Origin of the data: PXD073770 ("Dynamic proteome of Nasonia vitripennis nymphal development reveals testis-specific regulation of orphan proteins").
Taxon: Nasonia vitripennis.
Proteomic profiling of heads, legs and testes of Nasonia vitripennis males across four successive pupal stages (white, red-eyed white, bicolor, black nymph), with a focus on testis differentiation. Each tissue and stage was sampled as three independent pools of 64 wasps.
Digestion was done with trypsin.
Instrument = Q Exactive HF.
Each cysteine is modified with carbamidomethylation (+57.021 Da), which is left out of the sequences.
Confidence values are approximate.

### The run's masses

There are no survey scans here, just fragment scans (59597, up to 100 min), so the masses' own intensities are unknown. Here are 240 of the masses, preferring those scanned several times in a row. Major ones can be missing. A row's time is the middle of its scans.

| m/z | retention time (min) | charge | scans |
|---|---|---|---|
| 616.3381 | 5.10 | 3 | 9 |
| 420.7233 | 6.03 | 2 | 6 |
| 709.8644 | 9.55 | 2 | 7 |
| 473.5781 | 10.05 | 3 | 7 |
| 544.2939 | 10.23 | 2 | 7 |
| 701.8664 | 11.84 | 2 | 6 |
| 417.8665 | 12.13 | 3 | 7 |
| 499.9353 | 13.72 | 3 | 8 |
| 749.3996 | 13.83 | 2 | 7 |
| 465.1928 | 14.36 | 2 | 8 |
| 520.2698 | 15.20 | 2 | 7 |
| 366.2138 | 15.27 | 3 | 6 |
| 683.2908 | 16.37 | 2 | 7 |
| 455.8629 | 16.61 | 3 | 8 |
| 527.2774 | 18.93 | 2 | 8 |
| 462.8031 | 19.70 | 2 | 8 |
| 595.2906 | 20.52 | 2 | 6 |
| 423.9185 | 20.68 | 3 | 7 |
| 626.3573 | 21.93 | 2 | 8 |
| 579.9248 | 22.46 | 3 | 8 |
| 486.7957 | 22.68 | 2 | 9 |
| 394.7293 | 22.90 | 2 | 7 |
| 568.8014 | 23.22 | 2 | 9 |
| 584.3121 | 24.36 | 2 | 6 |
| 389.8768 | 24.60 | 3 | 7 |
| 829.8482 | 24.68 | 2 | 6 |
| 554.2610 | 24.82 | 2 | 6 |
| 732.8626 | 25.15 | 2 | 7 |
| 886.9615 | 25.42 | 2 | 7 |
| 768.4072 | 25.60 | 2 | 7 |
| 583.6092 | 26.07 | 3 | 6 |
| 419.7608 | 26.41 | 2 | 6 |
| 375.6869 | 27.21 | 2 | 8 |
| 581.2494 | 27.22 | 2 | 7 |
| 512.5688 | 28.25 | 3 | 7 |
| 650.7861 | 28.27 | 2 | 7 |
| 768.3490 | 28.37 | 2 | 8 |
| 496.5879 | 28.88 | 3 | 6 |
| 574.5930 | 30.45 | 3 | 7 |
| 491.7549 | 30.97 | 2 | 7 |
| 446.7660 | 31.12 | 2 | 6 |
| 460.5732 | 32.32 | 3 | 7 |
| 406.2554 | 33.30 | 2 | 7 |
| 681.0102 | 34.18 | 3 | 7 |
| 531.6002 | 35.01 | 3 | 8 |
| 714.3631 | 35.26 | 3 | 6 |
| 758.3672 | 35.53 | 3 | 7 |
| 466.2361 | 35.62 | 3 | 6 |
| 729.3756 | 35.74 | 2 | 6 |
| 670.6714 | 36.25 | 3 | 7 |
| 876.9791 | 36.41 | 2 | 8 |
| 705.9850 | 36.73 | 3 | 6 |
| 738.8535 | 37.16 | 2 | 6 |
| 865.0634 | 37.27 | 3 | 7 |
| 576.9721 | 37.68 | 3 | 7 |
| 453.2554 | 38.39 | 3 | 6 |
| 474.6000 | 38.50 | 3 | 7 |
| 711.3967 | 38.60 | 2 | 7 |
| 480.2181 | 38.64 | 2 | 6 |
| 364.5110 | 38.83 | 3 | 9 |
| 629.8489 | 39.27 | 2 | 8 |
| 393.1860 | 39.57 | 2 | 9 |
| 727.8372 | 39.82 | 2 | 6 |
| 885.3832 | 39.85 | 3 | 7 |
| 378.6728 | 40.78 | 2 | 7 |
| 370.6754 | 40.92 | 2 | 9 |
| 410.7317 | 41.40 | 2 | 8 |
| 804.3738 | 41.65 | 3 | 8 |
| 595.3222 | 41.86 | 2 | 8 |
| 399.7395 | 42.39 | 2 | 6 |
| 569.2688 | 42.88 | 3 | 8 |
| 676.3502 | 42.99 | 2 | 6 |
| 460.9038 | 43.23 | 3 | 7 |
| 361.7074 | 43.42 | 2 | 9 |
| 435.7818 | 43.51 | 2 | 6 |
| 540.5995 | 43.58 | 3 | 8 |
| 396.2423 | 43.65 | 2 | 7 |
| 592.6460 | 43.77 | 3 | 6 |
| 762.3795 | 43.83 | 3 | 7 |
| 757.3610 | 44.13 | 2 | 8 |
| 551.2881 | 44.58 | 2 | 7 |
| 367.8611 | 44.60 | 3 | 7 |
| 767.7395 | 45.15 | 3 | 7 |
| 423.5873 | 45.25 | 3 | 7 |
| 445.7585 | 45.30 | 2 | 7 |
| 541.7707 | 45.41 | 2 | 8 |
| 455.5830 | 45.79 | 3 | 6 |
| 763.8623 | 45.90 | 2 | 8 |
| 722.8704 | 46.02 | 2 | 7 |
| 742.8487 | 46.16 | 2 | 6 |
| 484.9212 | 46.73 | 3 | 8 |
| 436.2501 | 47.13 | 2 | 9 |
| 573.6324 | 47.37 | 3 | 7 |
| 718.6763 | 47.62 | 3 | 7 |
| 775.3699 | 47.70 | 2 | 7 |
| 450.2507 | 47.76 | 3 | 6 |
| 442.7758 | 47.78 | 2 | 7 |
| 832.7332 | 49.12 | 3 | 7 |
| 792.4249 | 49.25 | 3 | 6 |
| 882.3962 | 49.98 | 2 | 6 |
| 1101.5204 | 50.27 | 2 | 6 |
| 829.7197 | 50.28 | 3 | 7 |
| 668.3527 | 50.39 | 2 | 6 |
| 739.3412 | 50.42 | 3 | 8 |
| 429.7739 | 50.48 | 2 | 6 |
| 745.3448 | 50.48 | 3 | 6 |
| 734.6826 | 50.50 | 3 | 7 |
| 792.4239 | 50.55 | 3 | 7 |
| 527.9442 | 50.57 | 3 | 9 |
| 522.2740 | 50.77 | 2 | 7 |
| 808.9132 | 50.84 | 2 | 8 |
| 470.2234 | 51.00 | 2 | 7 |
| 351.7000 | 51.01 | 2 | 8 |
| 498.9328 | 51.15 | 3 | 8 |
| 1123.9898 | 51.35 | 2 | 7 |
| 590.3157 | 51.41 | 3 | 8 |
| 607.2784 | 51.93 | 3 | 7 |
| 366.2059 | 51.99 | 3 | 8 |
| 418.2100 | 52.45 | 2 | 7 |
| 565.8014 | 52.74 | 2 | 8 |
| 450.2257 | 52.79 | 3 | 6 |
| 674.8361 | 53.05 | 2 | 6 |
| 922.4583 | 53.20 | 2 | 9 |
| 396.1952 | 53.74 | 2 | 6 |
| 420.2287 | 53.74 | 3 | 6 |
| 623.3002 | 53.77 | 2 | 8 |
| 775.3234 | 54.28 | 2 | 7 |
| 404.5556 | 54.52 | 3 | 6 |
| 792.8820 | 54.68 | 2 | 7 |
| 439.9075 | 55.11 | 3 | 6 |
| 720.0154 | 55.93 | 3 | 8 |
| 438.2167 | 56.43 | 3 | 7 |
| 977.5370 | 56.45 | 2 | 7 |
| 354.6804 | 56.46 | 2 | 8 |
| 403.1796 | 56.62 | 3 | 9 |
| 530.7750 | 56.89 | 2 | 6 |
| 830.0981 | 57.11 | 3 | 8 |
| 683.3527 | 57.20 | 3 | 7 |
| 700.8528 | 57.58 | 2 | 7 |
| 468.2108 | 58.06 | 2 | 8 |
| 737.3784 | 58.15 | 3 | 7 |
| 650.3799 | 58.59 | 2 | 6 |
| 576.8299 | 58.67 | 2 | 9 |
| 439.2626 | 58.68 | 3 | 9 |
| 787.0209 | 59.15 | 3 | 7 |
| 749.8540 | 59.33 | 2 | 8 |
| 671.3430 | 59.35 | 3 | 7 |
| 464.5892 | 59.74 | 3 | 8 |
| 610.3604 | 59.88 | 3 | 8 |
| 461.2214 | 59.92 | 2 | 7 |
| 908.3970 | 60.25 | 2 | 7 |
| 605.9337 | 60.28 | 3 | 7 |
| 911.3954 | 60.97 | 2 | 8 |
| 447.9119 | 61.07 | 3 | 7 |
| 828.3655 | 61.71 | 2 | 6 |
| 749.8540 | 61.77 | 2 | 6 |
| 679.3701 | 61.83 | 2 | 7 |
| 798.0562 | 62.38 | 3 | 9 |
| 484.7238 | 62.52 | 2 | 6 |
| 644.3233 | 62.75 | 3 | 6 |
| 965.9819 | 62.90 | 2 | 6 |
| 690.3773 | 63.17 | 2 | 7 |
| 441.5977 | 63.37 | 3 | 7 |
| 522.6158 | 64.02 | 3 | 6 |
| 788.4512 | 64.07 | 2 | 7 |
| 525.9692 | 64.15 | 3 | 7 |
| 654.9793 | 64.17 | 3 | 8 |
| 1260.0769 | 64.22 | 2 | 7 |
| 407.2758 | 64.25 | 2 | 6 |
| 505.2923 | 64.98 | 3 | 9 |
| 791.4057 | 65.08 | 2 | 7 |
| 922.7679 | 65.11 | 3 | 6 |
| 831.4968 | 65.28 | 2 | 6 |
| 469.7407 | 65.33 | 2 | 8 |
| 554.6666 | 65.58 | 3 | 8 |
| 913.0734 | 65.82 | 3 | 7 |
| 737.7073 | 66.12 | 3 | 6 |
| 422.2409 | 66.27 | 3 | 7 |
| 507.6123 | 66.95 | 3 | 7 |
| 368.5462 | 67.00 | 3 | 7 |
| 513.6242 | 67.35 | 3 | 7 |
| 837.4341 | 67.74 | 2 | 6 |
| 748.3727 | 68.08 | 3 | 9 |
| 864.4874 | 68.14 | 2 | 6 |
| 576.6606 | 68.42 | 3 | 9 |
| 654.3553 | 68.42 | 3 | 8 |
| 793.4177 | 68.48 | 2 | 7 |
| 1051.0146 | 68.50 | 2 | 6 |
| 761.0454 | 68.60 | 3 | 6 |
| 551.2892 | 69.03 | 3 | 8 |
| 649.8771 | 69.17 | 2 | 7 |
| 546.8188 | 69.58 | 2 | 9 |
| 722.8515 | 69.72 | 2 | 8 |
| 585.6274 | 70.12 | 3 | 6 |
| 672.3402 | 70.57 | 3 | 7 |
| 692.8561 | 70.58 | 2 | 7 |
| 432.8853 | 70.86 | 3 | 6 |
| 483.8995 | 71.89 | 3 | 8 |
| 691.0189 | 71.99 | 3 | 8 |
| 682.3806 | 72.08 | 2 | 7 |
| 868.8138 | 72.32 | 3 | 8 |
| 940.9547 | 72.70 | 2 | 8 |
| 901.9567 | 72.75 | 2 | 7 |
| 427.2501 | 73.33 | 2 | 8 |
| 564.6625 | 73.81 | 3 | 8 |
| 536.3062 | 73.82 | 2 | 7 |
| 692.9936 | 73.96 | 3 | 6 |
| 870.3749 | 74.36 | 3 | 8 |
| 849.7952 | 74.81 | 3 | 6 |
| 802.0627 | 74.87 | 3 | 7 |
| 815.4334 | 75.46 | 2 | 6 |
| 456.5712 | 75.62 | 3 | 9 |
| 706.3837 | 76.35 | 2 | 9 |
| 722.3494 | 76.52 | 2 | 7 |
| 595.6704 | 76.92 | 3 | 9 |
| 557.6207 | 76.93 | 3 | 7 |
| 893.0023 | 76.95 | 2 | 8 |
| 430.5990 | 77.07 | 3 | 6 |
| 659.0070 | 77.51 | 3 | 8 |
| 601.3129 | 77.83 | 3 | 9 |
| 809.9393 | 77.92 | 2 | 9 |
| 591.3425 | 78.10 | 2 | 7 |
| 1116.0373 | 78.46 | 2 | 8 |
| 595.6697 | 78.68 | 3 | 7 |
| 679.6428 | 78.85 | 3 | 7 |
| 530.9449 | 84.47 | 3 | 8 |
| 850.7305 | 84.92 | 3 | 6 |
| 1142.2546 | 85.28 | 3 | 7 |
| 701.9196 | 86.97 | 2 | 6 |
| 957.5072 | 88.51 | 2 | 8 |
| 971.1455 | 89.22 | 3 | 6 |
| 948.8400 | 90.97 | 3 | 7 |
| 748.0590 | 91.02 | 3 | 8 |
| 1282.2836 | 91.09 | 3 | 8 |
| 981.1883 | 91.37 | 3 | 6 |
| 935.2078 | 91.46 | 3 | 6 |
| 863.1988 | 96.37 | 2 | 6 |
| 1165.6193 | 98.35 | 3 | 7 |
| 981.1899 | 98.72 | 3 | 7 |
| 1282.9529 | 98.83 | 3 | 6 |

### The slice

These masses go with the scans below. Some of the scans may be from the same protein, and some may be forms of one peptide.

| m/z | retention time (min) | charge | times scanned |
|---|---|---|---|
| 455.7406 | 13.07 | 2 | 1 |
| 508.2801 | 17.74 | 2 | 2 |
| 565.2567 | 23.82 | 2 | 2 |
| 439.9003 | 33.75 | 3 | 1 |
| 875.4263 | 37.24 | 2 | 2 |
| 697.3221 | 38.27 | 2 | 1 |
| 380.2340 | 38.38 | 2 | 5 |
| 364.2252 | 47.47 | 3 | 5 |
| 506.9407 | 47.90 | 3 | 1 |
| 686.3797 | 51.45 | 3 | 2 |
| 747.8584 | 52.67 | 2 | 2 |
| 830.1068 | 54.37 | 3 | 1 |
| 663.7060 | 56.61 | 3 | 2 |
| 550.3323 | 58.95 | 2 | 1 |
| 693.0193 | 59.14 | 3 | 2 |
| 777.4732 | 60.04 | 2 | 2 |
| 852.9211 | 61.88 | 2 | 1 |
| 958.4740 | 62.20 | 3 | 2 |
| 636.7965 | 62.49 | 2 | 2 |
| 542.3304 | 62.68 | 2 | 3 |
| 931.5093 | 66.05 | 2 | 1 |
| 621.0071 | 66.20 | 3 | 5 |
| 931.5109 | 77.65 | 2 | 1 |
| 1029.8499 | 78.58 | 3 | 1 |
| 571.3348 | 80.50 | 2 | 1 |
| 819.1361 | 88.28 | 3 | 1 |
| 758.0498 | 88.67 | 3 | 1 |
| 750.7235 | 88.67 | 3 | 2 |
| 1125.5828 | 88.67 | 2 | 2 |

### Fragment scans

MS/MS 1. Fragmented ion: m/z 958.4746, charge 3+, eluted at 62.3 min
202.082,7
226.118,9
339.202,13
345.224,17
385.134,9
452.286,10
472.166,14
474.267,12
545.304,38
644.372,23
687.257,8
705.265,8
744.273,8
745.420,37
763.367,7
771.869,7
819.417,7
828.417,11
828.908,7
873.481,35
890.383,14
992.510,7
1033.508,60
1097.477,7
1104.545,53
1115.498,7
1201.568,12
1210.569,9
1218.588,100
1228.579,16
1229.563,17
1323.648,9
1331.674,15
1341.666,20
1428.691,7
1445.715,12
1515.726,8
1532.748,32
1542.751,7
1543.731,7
Top candidate: EGTDSSQGKPQLISNINACQTVAEAVR - 99%
Protein: T-complex protein 1 subunit eta (A0A7M6UCQ1)
Matched peaks: y11 at 1218.588, y9 at 1033.508, y10 at 1104.545, y5 at 545.304, y7 at 745.420, y8 at 873.481, y14 at 1532.748, y6 at 644.372, b13 at 1341.666, y3 at 345.224, b12 at 1228.579, y12 at 1331.674, b5-H2O at 472.166, b9 at 890.383, int. PQL at 339.202, y11-NH3 at 1201.568, y4 at 474.267, y13 at 1445.715, b16^2 at 828.417, int. PQLI at 452.286, int. PQ at 226.118, b12-H2O at 1210.569, b4-H2O at 385.134, b13-H2O at 1323.648, b7-H2O at 687.257, b7 at 705.265, b8-H2O at 744.273, y14-NH3 at 1515.726, y18^2 at 992.510, int. SN at 202.082, b15^2 at 771.869, b14 at 1428.691, b11-H2O at 1097.477, b11 at 1115.498, b15 at 1542.751, b15-NH3^2 at 763.367

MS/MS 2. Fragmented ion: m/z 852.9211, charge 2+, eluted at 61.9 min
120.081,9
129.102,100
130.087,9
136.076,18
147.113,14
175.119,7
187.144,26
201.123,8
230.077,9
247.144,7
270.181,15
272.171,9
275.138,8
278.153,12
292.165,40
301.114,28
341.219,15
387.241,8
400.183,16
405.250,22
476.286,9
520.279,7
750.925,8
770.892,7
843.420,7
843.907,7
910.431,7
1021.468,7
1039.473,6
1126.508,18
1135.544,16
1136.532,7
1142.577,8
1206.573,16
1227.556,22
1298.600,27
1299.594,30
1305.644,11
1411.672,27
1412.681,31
Top candidate: NDAVVAGGGAIEM[+15.9949]ELSR - 90%
Protein: T-complex protein 1 subunit eta (A0A7M6UCQ1)
Matched peaks: b3 at 301.114, y12 at 1206.573, b4 at 400.183, y11 at 1135.544, y13 at 1305.644, b2 at 230.077, y12-CH4SO at 1142.577, y1 at 175.119, parent-H2O^2 at 843.907
Looks chimeric with: YKLATSENFEELMK, charge 2, m/z 851.92; its peaks: y1 at 147.113, y2 at 278.153, b2 at 292.165, b3 at 405.250, b4 at 476.286, y4 at 520.279, y7 at 910.431, y8 at 1039.473, y9 at 1126.508, y10 at 1227.556, y11 at 1298.600, y12 at 1411.672

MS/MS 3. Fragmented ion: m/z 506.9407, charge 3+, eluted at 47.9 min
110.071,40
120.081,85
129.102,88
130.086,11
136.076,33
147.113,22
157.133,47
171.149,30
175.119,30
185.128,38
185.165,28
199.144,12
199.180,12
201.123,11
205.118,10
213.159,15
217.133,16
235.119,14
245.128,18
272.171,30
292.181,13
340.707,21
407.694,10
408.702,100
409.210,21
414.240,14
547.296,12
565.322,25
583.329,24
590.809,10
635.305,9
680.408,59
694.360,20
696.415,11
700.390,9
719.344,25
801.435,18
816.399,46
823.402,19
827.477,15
Top candidate: [-17.0265]-QVKPFIEEGVHPR - 99%
Protein: T-complex protein 1 subunit eta (A0A7M6UCQ1)
Matched peaks: immonium F at 120.081, immonium H at 110.071, y2 at 272.171, y1 at 175.119, y5 at 565.322, b5 at 583.329, y6 at 694.360, y7 at 823.402, b6 at 696.415, y10^2 at 590.809, y3^2 at 205.118

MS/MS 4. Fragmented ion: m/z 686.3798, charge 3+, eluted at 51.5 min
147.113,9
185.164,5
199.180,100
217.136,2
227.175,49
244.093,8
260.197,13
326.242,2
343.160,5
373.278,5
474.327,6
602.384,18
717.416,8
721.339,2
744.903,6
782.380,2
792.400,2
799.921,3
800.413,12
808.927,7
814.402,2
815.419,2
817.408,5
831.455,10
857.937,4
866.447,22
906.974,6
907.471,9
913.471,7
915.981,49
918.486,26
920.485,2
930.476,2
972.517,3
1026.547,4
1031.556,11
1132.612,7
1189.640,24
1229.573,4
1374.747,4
Top candidate: LIVDQNGKGTISNDGATILK - 99%
Protein: T-complex protein 1 subunit eta (A0A7M6UCQ1)
Matched peaks: a2 at 199.180, y18^2 at 915.981, b2 at 227.175, y9 at 918.486, y12 at 1189.640, y17^2 at 866.447, y6 at 602.384, y2 at 260.197, y16-NH3^2 at 800.413, y10 at 1031.556, y8 at 831.455, y18-NH3^2 at 907.471, y1 at 147.113, int. DQ at 244.093, y7 at 717.416, y16^2 at 808.927, y11 at 1132.612, y18-H2O^2 at 906.974, y15^2 at 744.903, y4 at 474.327, y3 at 373.278, int. VDQ at 343.160, b10 at 1026.547, y17-NH3^2 at 857.937, y14 at 1374.747, y19^2 at 972.517, y16-H2O^2 at 799.921, b3 at 326.242, b16^2 at 792.400

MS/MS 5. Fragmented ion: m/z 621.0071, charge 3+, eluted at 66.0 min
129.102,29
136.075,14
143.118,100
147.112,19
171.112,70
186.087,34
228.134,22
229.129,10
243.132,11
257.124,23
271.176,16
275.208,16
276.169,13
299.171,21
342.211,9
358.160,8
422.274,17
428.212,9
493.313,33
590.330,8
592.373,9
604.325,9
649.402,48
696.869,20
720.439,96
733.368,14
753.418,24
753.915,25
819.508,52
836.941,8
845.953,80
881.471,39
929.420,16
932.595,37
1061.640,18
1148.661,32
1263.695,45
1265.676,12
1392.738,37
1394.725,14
Top candidate: VAGGALEDSELVAGVAFKK - 99%
Protein: T-complex protein 1 subunit eta (A0A7M6UCQ1)
Matched peaks: a2 at 143.118, y7 at 720.439, y17^2 at 845.953, b2 at 171.112, y8 at 819.508, y6 at 649.402, y12 at 1263.695, y18^2 at 881.471, y9 at 932.595, y13 at 1392.738, int. AGG at 186.087, y4 at 493.313, y11 at 1148.661, y1-H2O at 129.102, y14^2 13C at 753.915, y14^2 at 753.418, int. AGGA at 257.124, b3 at 228.134, int. GGAL at 299.171, y13^2 at 696.869, y1 at 147.112, y10 at 1061.640, y3 at 422.274, b10 at 929.420, y2 at 275.208, int. FK at 276.169, int. LE at 243.132, y5 at 592.373, int. LED at 358.160, y17-H2O^2 at 836.941

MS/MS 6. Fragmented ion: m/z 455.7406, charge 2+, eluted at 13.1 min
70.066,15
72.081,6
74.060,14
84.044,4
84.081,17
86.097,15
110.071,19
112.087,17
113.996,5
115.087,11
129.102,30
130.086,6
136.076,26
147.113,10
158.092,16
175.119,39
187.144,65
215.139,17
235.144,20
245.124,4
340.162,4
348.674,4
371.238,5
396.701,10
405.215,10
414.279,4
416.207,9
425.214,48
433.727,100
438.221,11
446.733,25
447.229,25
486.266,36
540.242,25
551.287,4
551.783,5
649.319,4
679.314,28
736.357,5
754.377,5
Top candidate: TLRDYSR - 99%
Protein: T-complex protein 1 subunit eta (A0A7M6UCQ1)
Matched peaks: a2 at 187.144, y3 at 425.214, y1 at 175.119, b4 at 486.266, y5-NH3 at 679.314, immonium Y at 136.076, y4 at 540.242, parent-NH3^2 at 447.229, parent-H2O^2 at 446.733, immonium R-NH3 at 112.087, b2 at 215.139, y1-NH3 at 158.092, immonium L/I at 86.097, a1 at 74.060, y6^2 at 405.215, y6-NH3^2 at 396.701, b6 at 736.357, b3 at 371.238, y5^2 at 348.674, y2-NH3 at 245.124, y5-NH3^2 at 340.162

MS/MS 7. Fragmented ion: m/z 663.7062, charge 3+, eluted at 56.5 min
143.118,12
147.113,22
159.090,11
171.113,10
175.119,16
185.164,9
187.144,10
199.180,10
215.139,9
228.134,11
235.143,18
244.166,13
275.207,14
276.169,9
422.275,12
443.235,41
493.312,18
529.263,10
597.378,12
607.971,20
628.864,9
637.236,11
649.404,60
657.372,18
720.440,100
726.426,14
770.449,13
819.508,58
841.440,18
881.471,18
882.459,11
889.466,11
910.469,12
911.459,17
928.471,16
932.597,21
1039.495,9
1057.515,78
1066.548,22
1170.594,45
Compared with scan 5, this peptide measures about 128.10 Da heavier. Shared peaks include scan 5's y2, y3, y4, y6, y7, y8, y9 and y18^2. Moved by the same mass: that scan's b10 to 1057.515 (b11 here).
Top candidate: KVAGGALEDSELVAGVAFKK - 99%
Protein: T-complex protein 1 subunit eta (A0A7M6UCQ1)
Matched peaks: y7 at 720.440, b11 at 1057.515, y6 at 649.404, y8 at 819.508, b12 at 1170.594, y1 at 147.113, y9 at 932.597, b9 at 841.440, y4 at 493.312, y18^2 at 881.471, b10 at 928.471, y2 at 275.207, y3 at 422.275, b10-H2O at 910.469, int. VA-CO at 143.118, int. VAG at 228.134, b11^2 at 529.263, int. VA at 171.113, int. FK at 276.169, b11-H2O at 1039.495

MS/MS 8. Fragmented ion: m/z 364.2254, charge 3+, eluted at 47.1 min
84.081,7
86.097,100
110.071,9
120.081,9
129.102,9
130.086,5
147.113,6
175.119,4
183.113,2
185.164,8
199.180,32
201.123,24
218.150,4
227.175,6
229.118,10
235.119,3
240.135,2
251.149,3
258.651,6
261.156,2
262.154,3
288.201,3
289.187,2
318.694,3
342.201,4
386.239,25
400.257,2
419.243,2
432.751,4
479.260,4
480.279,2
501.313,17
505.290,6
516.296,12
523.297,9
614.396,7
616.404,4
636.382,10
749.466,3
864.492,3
Top candidate: LLDIIHPAAK - 99%
Protein: T-complex protein 1 subunit eta (A0A7M6UCQ1)
Matched peaks: immonium L/I at 86.097, a2 at 199.180, y4 at 386.239, y2-NH3 at 201.123, int. LD at 229.118, y6 at 636.382, y1-H2O at 129.102, immonium H at 110.071, y5 at 523.297, immonium K-NH3 at 84.081, b2 at 227.175, y1 at 147.113, y1-NH3 at 130.086, b3 at 342.201, y8^2 at 432.751, int. DIIH at 479.260, y2 at 218.150, int. HP at 235.119, int. IH at 251.149, y5^2 at 262.154, y6^2 at 318.694, y8 at 864.492, y7 at 749.466, y3 at 289.187, int. PAA at 240.135

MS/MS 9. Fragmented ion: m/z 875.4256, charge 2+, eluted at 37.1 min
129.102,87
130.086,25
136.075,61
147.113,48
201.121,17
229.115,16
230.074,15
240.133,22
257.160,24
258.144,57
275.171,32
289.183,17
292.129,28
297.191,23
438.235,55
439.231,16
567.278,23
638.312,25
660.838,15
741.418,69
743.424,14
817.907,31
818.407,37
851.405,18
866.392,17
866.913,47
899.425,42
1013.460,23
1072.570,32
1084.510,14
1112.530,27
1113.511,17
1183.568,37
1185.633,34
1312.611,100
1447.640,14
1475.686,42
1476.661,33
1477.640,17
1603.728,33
Top candidate: DNAEVRVDNVAEYQK - 99%
Protein: T-complex protein 1 subunit eta (A0A7M6UCQ1)
Matched peaks: b12 at 1312.611, y1-H2O at 129.102, immonium Y at 136.075, y2-NH3 at 258.144, y3 at 438.235, y1 at 147.113, parent-NH3^2 at 866.913, b8 at 899.425, b13 at 1475.686, b11 at 1183.568, y14^2 13C at 818.407, b14 at 1603.728, y2 at 275.171, y14^2 at 817.907, int. YQ at 292.129, b10 at 1112.530, y1-NH3 at 130.086, y5 at 638.312, y2-H2O at 257.160, y4 at 567.278, b9 at 1013.460, y11^2 at 660.838, b2 at 230.074

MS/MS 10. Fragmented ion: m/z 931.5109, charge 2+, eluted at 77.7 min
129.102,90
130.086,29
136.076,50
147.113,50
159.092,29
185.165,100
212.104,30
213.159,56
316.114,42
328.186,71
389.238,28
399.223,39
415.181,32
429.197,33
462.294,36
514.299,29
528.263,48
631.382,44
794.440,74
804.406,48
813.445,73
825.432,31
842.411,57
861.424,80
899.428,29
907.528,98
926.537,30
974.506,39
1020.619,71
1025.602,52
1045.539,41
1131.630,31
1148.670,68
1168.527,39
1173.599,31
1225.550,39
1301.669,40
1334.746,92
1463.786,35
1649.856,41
Top candidate: IVDAEWQILYNKLEK - 99%
Protein: T-complex protein 1 subunit eta (A0A7M6UCQ1)
Matched peaks: a2 at 185.165, y7 at 907.528, y10 at 1334.746, y1-H2O at 129.102, y6 at 794.440, y8 at 1020.619, b3 at 328.186, y9 at 1148.670, b7 at 842.411, b2 at 213.159, immonium Y at 136.076, y1 at 147.113, b5 at 528.263, y5 at 631.382, int. DAE at 316.114, y13 at 1649.856, b4 at 399.223, y11 at 1463.786, int. VDAE at 415.181, y9-NH3 at 1131.630, y13^2 at 825.432, immonium W at 159.092, y1-NH3 at 130.086, y3 at 389.238

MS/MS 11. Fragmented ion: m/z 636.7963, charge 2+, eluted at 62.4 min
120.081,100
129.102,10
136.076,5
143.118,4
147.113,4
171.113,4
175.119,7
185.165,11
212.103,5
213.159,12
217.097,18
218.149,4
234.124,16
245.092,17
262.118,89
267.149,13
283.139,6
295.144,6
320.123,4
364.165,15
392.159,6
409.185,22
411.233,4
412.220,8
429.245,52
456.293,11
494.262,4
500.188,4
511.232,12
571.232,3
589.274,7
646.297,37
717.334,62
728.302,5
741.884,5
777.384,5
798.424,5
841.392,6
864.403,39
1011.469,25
Top candidate: FNFFAGCPNAK - 99%
Protein: T-complex protein 1 subunit eta (A0A7M6UCQ1)
Matched peaks: immonium F at 120.081, b2 at 262.118, y7 at 717.334, y4 at 429.245, y8 at 864.403, y6 at 646.297, y9 at 1011.469, b3 at 409.185, b2-NH3 at 245.092, a2 at 234.124, y1-H2O at 129.102, y4-NH3 at 412.220, y5 at 589.274, y5^2 at 295.144, int. PNA at 283.139, b3-NH3 at 392.159, int. PN at 212.103, y1 at 147.113, y4-H2O at 411.233, y2 at 218.149

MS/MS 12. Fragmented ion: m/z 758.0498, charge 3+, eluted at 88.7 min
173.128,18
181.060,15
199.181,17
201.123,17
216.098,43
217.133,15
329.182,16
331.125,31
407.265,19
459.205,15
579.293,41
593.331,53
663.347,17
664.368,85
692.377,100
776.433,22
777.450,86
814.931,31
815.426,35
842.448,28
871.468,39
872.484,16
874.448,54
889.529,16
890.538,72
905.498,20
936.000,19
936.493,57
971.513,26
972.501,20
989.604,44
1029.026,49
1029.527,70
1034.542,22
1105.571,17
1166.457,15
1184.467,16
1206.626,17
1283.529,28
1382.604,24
Top candidate: SQDAEIGDGTTSVVLLAGEFLK with a sodium ion in place of a proton (+21.982 Da); the site is not settled - 90%
Protein: T-complex protein 1 subunit eta (A0A7M6UCQ1)
Matched peaks: y7 at 777.450, y6 at 664.368, y8 at 890.538, y20^2 13C at 1029.527, y5 at 593.331, y20^2 at 1029.026, y9 at 989.604, b2 at 216.098, y17^2 at 871.468, y16^2 13C at 815.426, y16^2 at 814.931, b3 at 331.125, b13 at 1283.529, y19^2 at 971.513, b14 at 1382.604, y18^2 at 936.000, y3 at 407.265, b12 at 1184.467, b12-H2O at 1166.457

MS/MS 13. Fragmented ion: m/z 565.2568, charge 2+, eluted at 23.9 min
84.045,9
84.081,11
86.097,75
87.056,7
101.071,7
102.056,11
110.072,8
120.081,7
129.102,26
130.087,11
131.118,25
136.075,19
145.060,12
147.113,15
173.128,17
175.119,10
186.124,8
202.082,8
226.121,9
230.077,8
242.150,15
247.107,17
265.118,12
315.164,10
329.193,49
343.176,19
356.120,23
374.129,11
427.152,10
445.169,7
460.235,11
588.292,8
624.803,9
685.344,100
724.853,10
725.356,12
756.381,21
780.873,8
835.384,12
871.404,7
Top candidate: SGGGDAPQMPGR - 99%
Protein: T-complex protein 1 subunit eta (A0A7M6UCQ1)
Matched peaks: y6 at 685.344, y3 at 329.193, b5-H2O at 356.120, y7 at 756.381, y6^2 at 343.176, b2 at 145.060, y4 at 460.235, b5 at 374.129, y1 at 175.119, b6-H2O at 427.152, immonium Q-NH3 at 84.045, b3 at 202.082, int. GGD at 230.077, y5 at 588.292, immonium Q at 101.071, y8 at 871.404, b6 at 445.169

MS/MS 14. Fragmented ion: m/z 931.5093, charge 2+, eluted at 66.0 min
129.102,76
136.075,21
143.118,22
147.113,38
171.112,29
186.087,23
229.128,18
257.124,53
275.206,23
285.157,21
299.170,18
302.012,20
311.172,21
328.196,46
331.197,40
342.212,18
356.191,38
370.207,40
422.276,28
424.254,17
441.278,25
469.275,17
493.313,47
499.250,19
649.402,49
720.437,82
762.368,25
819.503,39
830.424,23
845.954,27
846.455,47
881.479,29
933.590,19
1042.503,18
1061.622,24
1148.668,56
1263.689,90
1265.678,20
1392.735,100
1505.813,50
Top candidate: VAGGALEDSELVAGVAFKK isolated at M+1 - 99%
Protein: T-complex protein 1 subunit eta (A0A7M6UCQ1)
Matched peaks: y13 at 1392.735, y12 at 1263.689, y7 at 720.437, y1-H2O at 129.102, y11 at 1148.668, int. AGGA at 257.124, y14 at 1505.813, y6 at 649.402, y4 at 493.313, y17^2 13C at 846.455, a5 at 328.196, y8 at 819.503, y1 at 147.113, b5 at 356.191, y18^2 at 881.479, b2 at 171.112, y3 at 422.276, y17^2 at 845.954, a6 at 441.278, y10 at 1061.622, y2 at 275.206, int. AGG at 186.087, a2 at 143.118, b4 at 285.157, int. GGAL at 299.170, b11 at 1042.503, b6 at 469.275

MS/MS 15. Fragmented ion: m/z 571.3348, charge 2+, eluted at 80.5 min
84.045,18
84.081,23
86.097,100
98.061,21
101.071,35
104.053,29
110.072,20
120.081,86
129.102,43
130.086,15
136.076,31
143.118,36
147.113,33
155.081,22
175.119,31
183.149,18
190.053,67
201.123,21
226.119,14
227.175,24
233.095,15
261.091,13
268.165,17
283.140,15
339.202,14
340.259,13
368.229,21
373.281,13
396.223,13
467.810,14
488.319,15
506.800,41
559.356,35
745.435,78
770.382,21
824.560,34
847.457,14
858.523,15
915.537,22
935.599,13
Top candidate: AGPGLWASLIR isolated at M+1 - 90%; else [+42.0106]-M[+15.9949]QPQIILLK - 5%
Protein: Splicing factor 3B subunit 3 (A0A7M6URF9)
Matched peaks (first sequence): immonium L/I at 86.097, y6 at 745.435, y9^2 at 506.800, a2 at 101.071, y5 at 559.356, y1 at 175.119, y8 at 915.537, a5 at 368.229, int. PGL at 268.165, y7 at 858.523, b4 at 283.140, y4 at 488.319, b3 at 226.119, b5 at 396.223

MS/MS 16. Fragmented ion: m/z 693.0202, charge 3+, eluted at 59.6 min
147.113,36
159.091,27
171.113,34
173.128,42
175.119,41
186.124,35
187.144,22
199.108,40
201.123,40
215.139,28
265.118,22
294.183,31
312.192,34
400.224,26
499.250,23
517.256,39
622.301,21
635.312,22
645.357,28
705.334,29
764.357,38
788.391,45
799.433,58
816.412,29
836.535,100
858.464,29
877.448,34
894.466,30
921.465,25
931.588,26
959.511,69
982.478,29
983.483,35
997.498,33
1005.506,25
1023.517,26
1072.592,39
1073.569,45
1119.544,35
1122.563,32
Top candidate: M[+15.9949]IKNDAVVAGGGAIEMELSR - 90%
Protein: T-complex protein 1 subunit eta (A0A7M6UCQ1)
Matched peaks: b7 at 788.391, y1 at 175.119, y6 at 764.357, y11 at 1119.544, y7 at 877.448, b10-H2O at 997.498, y9 at 1005.506, y5 at 635.312

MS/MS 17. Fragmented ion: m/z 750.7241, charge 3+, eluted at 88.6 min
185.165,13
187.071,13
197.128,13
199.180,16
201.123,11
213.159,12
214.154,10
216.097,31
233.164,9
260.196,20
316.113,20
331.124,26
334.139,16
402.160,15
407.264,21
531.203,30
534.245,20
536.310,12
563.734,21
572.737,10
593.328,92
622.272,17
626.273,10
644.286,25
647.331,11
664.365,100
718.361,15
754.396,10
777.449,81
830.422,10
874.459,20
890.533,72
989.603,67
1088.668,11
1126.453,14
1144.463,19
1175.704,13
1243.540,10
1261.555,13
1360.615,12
Compared with scan 12, this peptide measures about 21.98 Da lighter. Shared peaks include scan 12's b2, b3, y3, y5, y6, y7, y8 and y9. Moved by the same mass: that scan's b13 to 1261.555, b14 to 1360.615.
Top candidate: SQDAEIGDGTTSVVLLAGEFLK - 99%
Protein: T-complex protein 1 subunit eta (A0A7M6UCQ1)
Matched peaks: y6 at 664.365, y5 at 593.328, y7 at 777.449, y8 at 890.533, y9 at 989.603, b2 at 216.097, b5 at 531.203, b3 at 331.124, b6 at 644.286, y3 at 407.264, int. DAE at 316.113, y2 at 260.196, b12-H2O at 1144.463, int. GEF at 334.139, b4 at 402.160, int. VL-CO at 185.165, b13 at 1261.555, int. DA at 187.071, y11 at 1175.704, int. VL at 213.159, b14 at 1360.615, y4 at 536.310, y10 at 1088.668, b13-H2O at 1243.540, b6-H2O at 626.273

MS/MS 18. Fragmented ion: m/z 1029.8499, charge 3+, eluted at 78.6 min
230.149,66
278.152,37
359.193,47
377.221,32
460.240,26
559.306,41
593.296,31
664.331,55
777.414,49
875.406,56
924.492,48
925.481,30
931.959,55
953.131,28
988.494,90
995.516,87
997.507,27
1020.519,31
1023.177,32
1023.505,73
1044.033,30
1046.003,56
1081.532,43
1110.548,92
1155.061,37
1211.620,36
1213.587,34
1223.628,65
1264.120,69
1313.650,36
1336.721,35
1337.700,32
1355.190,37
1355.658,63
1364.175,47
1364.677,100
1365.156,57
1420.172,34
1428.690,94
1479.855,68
Top candidate: not identified

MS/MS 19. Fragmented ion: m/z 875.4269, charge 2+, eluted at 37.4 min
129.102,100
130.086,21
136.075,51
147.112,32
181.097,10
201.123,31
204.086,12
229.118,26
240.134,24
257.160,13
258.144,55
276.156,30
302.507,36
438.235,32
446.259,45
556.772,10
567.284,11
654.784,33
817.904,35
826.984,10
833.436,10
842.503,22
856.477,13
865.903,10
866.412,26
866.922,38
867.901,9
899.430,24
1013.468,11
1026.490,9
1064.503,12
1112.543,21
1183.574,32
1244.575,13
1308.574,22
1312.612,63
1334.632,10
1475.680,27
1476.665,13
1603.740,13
Same precursor as scan 9 and at about the same time. Shared peaks include scan 9's b11, b12, b13, b14, y1, y3, y4 and y14^2.
Top candidate: DNAEVRVDNVAEYQK - 99%
Protein: T-complex protein 1 subunit eta (A0A7M6UCQ1)
Matched peaks: y1-H2O at 129.102, b12 at 1312.612, y2-NH3 at 258.144, immonium Y at 136.075, parent-NH3^2 at 866.922, y14^2 at 817.904, y1 at 147.112, b11 at 1183.574, y3 at 438.235, int. EV-CO at 201.123, b13 at 1475.680, parent-H2O^2 at 866.412, int. EV at 229.118, b8 at 899.430, b10 at 1112.543, y1-NH3 at 130.086, b14 at 1603.740, y2-H2O at 257.160, y4 at 567.284, b9 at 1013.468, b10^2 at 556.772

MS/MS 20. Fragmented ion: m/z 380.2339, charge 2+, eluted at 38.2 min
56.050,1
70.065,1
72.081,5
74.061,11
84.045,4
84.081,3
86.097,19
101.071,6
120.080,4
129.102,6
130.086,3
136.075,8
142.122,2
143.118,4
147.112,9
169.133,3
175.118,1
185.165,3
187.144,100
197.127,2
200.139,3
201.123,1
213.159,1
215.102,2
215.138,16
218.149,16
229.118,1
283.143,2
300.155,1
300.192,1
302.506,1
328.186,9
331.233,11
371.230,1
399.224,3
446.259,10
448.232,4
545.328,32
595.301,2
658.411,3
Top candidate: TLVDIAK - 99%
Protein: T-complex protein 1 subunit eta (A0A7M6UCQ1)
Matched peaks: a2 at 187.144, y5 at 545.328, immonium L/I at 86.097, b2 at 215.138, y2 at 218.149, a1 at 74.061, y3 at 331.233, y4 at 446.259, y1 at 147.112, int. LVD at 328.186, y1-H2O at 129.102, immonium V at 72.081, y6 at 658.411, int. VDIA at 399.224, int. LV-CO at 185.165, immonium K-NH3 at 84.081, y1-NH3 at 130.086, y2-H2O at 200.139, b2-H2O at 197.127, int. VD at 215.102, int. DIA at 300.155, int. DI at 229.118, y2-NH3 at 201.123, int. LV at 213.159, parent-H2O^2 at 371.230

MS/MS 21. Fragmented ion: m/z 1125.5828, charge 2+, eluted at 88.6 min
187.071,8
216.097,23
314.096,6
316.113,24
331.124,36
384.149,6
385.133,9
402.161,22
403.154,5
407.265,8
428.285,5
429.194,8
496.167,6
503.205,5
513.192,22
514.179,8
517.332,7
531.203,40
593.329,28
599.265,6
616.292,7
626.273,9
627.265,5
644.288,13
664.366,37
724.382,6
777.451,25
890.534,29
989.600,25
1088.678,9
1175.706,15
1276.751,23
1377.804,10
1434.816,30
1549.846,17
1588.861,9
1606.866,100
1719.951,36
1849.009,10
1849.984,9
Same neutral mass as scan 17, in a different charge state and at about the same time. The peaks in common include scan 17's y3, y5, y6, y7, y8, y9, y10 and y11.
Top candidate: SQDAEIGDGTTSVVLLAGEFLK - 99%
Protein: T-complex protein 1 subunit eta (A0A7M6UCQ1)
Matched peaks: y16 at 1606.866, b5 at 531.203, y6 at 664.366, y17 at 1719.951, b3 at 331.124, y14 at 1434.816, y8 at 890.534, y5 at 593.329, y9 at 989.600, y7 at 777.451, int. DAE at 316.113, b2 at 216.097, y12 at 1276.751, b4 at 402.161, b5-H2O at 513.192, y15 at 1549.846, y11 at 1175.706, b6 at 644.288, y18 at 1849.009, y13 at 1377.804, y16-H2O at 1588.861, b4-NH3 at 385.133, y10 at 1088.678, b6-H2O at 626.273, int. DA at 187.071, b5-NH3 at 514.179, y3 at 407.265, int. DAEI at 429.194, a6 at 616.292, b4-H2O at 384.149, b3-NH3 at 314.096, b6-NH3 at 627.265

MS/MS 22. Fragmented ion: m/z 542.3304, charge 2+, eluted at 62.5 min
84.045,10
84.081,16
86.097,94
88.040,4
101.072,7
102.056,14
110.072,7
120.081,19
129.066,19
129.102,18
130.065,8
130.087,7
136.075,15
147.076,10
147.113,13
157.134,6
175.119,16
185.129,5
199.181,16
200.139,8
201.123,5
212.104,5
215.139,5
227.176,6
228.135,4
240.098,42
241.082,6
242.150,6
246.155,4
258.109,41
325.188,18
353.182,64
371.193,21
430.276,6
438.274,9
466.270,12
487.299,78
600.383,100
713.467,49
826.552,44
Top candidate: EQLIIGAIAR - 99%
Protein: T-complex protein 1 subunit eta (A0A7M6UCQ1)
Matched peaks: y6 at 600.383, immonium L/I at 86.097, y5 at 487.299, b3-H2O at 353.182, y7 at 713.467, y8 at 826.552, b2-H2O at 240.098, b2 at 258.109, b3 at 371.193, int. GA at 129.066, y1 at 175.119, int. LI-CO at 199.181, a1 at 102.056, b4-H2O at 466.270, immonium E-H2O at 84.045, immonium Q at 101.072, int. LI at 227.176, b2-NH3 at 241.082, int. AI-CO at 157.134, y4 at 430.276, int. QL at 242.150, int. AI at 185.129, y2 at 246.155

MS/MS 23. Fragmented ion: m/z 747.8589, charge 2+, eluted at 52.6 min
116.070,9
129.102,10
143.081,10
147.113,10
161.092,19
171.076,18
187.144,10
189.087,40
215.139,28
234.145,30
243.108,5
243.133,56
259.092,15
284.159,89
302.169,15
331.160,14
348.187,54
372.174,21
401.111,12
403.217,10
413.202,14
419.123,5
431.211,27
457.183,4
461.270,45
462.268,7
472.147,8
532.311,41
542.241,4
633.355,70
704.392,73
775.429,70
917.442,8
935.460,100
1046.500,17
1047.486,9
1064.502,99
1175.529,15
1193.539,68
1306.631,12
Top candidate: STLEECAATALNSK - 99%
Protein: T-complex protein 1 subunit eta (A0A7M6UCQ1)
Matched peaks: y9 at 935.460, y10 at 1064.502, b3-H2O at 284.159, y7 at 704.392, y8 at 775.429, y6 at 633.355, y11 at 1193.539, int. LE at 243.133, y3 at 348.187, y4 at 461.270, y5 at 532.311, b2 at 189.087, y2 at 234.145, int. TL at 215.139, b4 at 431.211, int. LEE at 372.174, a2 at 161.092, b2-H2O at 171.076, y10-H2O at 1046.500, b3 at 302.169, y11-H2O at 1175.529, int. EE at 259.092, b4-H2O at 413.202, y3-NH3 at 331.160, int. EEC-H2O at 401.111, y12 at 1306.631, int. AA at 143.081, y1-H2O at 129.102, int. TL-CO at 187.144, a4 at 403.217, y1 at 147.113, y9-H2O at 917.442, int. EEC at 419.123, b5-H2O at 542.241

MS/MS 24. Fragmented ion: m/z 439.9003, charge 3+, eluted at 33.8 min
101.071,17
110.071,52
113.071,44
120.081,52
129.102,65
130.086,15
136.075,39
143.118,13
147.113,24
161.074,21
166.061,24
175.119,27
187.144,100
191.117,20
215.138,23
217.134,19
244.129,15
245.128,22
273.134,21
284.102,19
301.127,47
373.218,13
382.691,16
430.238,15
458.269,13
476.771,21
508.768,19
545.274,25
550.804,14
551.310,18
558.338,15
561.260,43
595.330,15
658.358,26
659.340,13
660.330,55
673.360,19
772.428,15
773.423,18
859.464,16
Top candidate: GMDKLIVDQNGK - 90%
Protein: T-complex protein 1 subunit eta (A0A7M6UCQ1)
Matched peaks: y1-H2O at 129.102, y6 at 660.330, y5 at 561.260, b6 at 658.358, b5 at 545.274, y1 at 147.113, a2 at 161.074, immonium Q at 101.071, y1-NH3 at 130.086, parent^2 at 659.340
Looks chimeric with: TLAGLSVDGKPTR, charge 3, m/z 438.92; its peaks: y1 at 175.119, b2 at 215.138, y3 at 373.218, y5 at 558.338, y6 at 673.360, y7 at 772.428, y8 at 859.464

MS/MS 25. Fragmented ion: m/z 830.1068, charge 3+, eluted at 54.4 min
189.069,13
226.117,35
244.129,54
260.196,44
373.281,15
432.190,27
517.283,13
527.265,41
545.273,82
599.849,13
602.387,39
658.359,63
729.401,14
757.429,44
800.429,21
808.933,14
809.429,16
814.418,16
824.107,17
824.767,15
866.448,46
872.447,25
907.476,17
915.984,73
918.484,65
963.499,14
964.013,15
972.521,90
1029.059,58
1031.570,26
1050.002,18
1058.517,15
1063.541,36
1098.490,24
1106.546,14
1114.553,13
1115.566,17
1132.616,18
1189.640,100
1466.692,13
Compared with scan 4, this peptide measures about 431.18 Da heavier. The peaks in common include scan 4's y9, y10, y11, y12, y16^2, y17^2, y18^2 and y19^2. Moved by the same mass: that scan's b2 to 658.359 (b6 here), b3 to 757.429 (b7 here).
Top candidate: GMDKLIVDQNGKGTISNDGATILK - 99%
Protein: T-complex protein 1 subunit eta (A0A7M6UCQ1)
Matched peaks: y12 at 1189.640, y19^2 at 972.521, b5 at 545.273, y18^2 at 915.984, y9 at 918.484, b6 at 658.359, y20^2 at 1029.059, int. DK at 244.129, y17^2 at 866.448, y2 at 260.196, b7 at 757.429, b5-H2O at 527.265, y6 at 602.387, b4 at 432.190, y10 at 1031.570, b8 at 872.447, b21-NH3^2 at 1050.002, y11 at 1132.616, parent-H2O^3 at 824.107, y18-NH3^2 at 907.476, b10 13C at 1115.566, y16^2 13C at 809.429, y19-NH3^2 at 964.013, b21^2 at 1058.517, y3 at 373.281, b22-NH3^2 at 1106.546, y16^2 at 808.933, b10 at 1114.553, b2 at 189.069, a5 at 517.283

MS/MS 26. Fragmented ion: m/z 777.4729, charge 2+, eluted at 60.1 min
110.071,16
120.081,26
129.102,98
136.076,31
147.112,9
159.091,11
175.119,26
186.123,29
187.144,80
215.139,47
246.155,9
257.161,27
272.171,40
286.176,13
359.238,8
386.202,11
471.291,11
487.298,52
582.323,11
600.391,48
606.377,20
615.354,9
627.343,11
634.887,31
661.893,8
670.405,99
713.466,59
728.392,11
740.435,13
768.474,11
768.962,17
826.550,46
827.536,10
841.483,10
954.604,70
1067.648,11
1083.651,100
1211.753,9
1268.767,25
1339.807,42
Against scan 22, this peptide measures about 470.28 Da heavier. Recurring here: scan 22's y1, y2, y5, y7 and y8. Shifted by that mass: that scan's b2 to 728.392 (b7 here), b3 to 841.483 (b8 here).
Top candidate: TIAGKEQLIIGAIAR - 99%
Protein: T-complex protein 1 subunit eta (A0A7M6UCQ1)
Matched peaks: y10 at 1083.651, y13^2 at 670.405, a2 at 187.144, y9 at 954.604, y7 at 713.466, y5 at 487.298, b2 at 215.139, y8 at 826.550, y13 at 1339.807, y12^2 at 634.887, int. GK at 186.123, int. AGK at 257.161, y1 at 175.119, y12 at 1268.767, y11^2 at 606.377, parent-NH3^2 at 768.962, b3 at 286.176, parent-H2O^2 at 768.474, b6-H2O at 582.323, b10 at 1067.648, b5 at 471.291, b7 at 728.392, int. KEQ at 386.202, b8 at 841.483, y11 at 1211.753, y2 at 246.155, y13-NH3^2 at 661.893, y3 at 359.238

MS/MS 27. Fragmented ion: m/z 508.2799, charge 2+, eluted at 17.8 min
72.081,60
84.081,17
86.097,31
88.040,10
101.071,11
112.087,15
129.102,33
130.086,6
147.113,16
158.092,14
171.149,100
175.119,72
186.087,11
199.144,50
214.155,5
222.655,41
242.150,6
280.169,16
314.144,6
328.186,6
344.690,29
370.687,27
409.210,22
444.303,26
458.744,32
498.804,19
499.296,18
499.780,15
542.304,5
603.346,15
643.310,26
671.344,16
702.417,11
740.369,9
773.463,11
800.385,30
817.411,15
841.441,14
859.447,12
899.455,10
Top candidate: VVEEDLRR - 99%
Protein: T-complex protein 1 subunit eta (A0A7M6UCQ1)
Matched peaks: a2 at 171.149, y1 at 175.119, immonium V at 72.081, b2 at 199.144, y7^2 at 458.744, immonium L/I at 86.097, y6-NH3 at 800.385, y5^2 at 344.690, y3 at 444.303, y6^2 at 409.210, y4^2 at 280.169, y5-NH3 at 671.344, y6 at 817.411, immonium R-NH3 at 112.087, b7 at 841.441, y1-NH3 at 158.092, immonium D at 88.040, y7-NH3 at 899.455, b3 at 328.186, y4-NH3 at 542.304

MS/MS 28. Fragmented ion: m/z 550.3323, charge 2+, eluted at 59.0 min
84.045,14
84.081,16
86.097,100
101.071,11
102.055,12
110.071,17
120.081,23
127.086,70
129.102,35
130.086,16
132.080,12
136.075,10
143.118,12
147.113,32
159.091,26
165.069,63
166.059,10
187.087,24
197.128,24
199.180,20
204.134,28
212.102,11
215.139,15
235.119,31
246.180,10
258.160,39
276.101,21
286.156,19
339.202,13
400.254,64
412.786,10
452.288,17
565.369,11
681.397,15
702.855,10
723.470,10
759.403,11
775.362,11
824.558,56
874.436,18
Top candidate: M[+15.9949]QPQIILLK - 90%
Protein: T-complex protein 1 subunit eta (A0A7M6UCQ1)
Matched peaks: immonium L/I at 86.097, y7 at 824.558, y1-H2O at 129.102, y1 at 147.113, b2 at 276.101, int. PQII at 452.288, immonium K-NH3 at 84.081, y1-NH3 at 130.086, immonium Q-NH3 at 84.045, int. PQI at 339.202, immonium Q at 101.071, b2-CH4SO at 212.102, int. PQIIL at 565.369, y7^2 at 412.786

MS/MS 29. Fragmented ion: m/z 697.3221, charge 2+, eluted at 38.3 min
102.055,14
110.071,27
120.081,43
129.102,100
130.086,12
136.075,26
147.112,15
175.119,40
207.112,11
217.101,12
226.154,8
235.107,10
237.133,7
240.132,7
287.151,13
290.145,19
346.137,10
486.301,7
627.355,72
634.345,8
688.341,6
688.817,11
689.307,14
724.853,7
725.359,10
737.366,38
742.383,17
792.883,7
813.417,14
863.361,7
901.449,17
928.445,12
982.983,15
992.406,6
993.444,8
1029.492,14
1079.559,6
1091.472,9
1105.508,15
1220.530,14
Top candidate: FSETDADPVNAAR isolated at M+1 - 99%
Protein: Fatty acid desaturase domain-containing protein (100115170, A0A7M7G262)
Matched peaks: y6 at 627.355, immonium F at 120.081, y1 at 175.119, y7 at 742.383, immonium E at 102.055, y10 at 1029.492, y8 at 813.417, y9 at 928.445, a2 at 207.112, y7-NH3 at 725.359, b3-H2O at 346.137, b2 at 235.107

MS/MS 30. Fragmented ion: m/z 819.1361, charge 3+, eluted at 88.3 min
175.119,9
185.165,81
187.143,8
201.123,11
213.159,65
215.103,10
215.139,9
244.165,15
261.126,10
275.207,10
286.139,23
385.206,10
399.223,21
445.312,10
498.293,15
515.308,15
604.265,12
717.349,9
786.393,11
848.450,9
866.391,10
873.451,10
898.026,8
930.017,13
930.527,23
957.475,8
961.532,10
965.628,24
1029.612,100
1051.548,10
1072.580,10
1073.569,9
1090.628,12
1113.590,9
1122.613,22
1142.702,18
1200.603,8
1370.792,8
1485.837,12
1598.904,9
Top candidate: LVVDAVLM[+15.9949]LDDLLPLNM[+15.9949]IGIKK - 99%
Protein: T-complex protein 1 subunit eta (A0A7M6UCQ1)
Matched peaks: y9 at 1029.612, a2 at 185.165, b2 at 213.159, y16^2 13C at 930.527, int. VDA at 286.139, int. DAVL at 399.223, y10 at 1142.702, y9^2 at 515.308, b5 at 498.293, y16^2 at 930.017, y13 at 1485.837, int. VD at 215.103, y2 at 275.207, y19^2 at 1072.580, int. VVDA at 385.206, int. LM[+15.9949] at 261.126, y4 at 445.312, y14 at 1598.904, y20-NH3^2 at 1113.590, b11 at 1200.603, y16-CH4SO^2 at 898.026, y12 at 1370.792

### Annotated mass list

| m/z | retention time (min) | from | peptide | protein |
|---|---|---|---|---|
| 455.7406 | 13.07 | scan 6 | TLRDYSR | T-complex protein 1 subunit eta (A0A7M6UCQ1) |
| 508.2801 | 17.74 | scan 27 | VVEEDLRR | T-complex protein 1 subunit eta (A0A7M6UCQ1) |
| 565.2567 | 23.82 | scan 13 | SGGGDAPQMPGR | T-complex protein 1 subunit eta (A0A7M6UCQ1) |
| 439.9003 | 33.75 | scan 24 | GMDKLIVDQNGK | T-complex protein 1 subunit eta (A0A7M6UCQ1) |
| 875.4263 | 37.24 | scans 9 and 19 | DNAEVRVDNVAEYQK | T-complex protein 1 subunit eta (A0A7M6UCQ1) |
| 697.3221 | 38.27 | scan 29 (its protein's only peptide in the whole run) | FSETDADPVNAAR isolated at M+1 | Fatty acid desaturase domain-containing protein (A0A7M7G262) (rests on one peptide) |
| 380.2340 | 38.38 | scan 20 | TLVDIAK | T-complex protein 1 subunit eta (A0A7M6UCQ1) |
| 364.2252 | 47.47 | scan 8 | LLDIIHPAAK | T-complex protein 1 subunit eta (A0A7M6UCQ1) |
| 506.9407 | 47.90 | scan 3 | [-17.0265]-QVKPFIEEGVHPR | T-complex protein 1 subunit eta (A0A7M6UCQ1) |
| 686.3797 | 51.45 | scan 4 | LIVDQNGKGTISNDGATILK | T-complex protein 1 subunit eta (A0A7M6UCQ1) |
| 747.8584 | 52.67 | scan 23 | STLEECAATALNSK | T-complex protein 1 subunit eta (A0A7M6UCQ1) |
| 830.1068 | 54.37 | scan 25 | GMDKLIVDQNGKGTISNDGATILK | T-complex protein 1 subunit eta (A0A7M6UCQ1) |
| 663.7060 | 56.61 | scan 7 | KVAGGALEDSELVAGVAFKK | T-complex protein 1 subunit eta (A0A7M6UCQ1) |
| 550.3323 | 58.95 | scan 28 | M[+15.9949]QPQIILLK | T-complex protein 1 subunit eta (A0A7M6UCQ1) |
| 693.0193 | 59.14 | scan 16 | M[+15.9949]IKNDAVVAGGGAIEMELSR | T-complex protein 1 subunit eta (A0A7M6UCQ1) |
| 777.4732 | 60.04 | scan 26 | TIAGKEQLIIGAIAR | T-complex protein 1 subunit eta (A0A7M6UCQ1) |
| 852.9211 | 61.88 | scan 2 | NDAVVAGGGAIEM[+15.9949]ELSR | T-complex protein 1 subunit eta (A0A7M6UCQ1) |
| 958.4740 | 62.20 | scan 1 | EGTDSSQGKPQLISNINACQTVAEAVR | T-complex protein 1 subunit eta (A0A7M6UCQ1) |
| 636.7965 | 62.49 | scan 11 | FNFFAGCPNAK | T-complex protein 1 subunit eta (A0A7M6UCQ1) |
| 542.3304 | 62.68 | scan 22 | EQLIIGAIAR | T-complex protein 1 subunit eta (A0A7M6UCQ1) |
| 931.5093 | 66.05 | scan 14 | VAGGALEDSELVAGVAFKK isolated at M+1 | T-complex protein 1 subunit eta (A0A7M6UCQ1) |
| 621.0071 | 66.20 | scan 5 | VAGGALEDSELVAGVAFKK | T-complex protein 1 subunit eta (A0A7M6UCQ1) |
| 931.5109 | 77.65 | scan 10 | IVDAEWQILYNKLEK | T-complex protein 1 subunit eta (A0A7M6UCQ1) |
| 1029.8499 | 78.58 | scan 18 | not assigned | - |
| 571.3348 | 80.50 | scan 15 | AGPGLWASLIR isolated at M+1 | Splicing factor 3B subunit 3 (A0A7M6URF9) |
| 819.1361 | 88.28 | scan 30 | LVVDAVLM[+15.9949]LDDLLPLNM[+15.9949]IGIKK | T-complex protein 1 subunit eta (A0A7M6UCQ1) |
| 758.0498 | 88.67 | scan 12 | SQDAEIGDGTTSVVLLAGEFLK with a sodium ion in place of a proton (+21.982 Da) (unlocalised) | T-complex protein 1 subunit eta (A0A7M6UCQ1) |
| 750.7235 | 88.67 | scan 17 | SQDAEIGDGTTSVVLLAGEFLK | T-complex protein 1 subunit eta (A0A7M6UCQ1) |
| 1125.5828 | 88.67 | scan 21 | SQDAEIGDGTTSVVLLAGEFLK | T-complex protein 1 subunit eta (A0A7M6UCQ1) |

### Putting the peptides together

- Scans 1, 2, 3, 4, 5, 6, 7, 8, 9, 10, 11, 12, 13, 14, 16, 17, 19, 20, 21, 22, 23, 24, 25, 26, 27, 28 and 30: 23 peptides of T-complex protein 1 subunit eta (A0A7M6UCQ1). These scans cover residues 1-36, 43-118, 152-165, 177-217, 250-279, 313-320, 357-367, 398-439 and 524-535 of its 541 residues.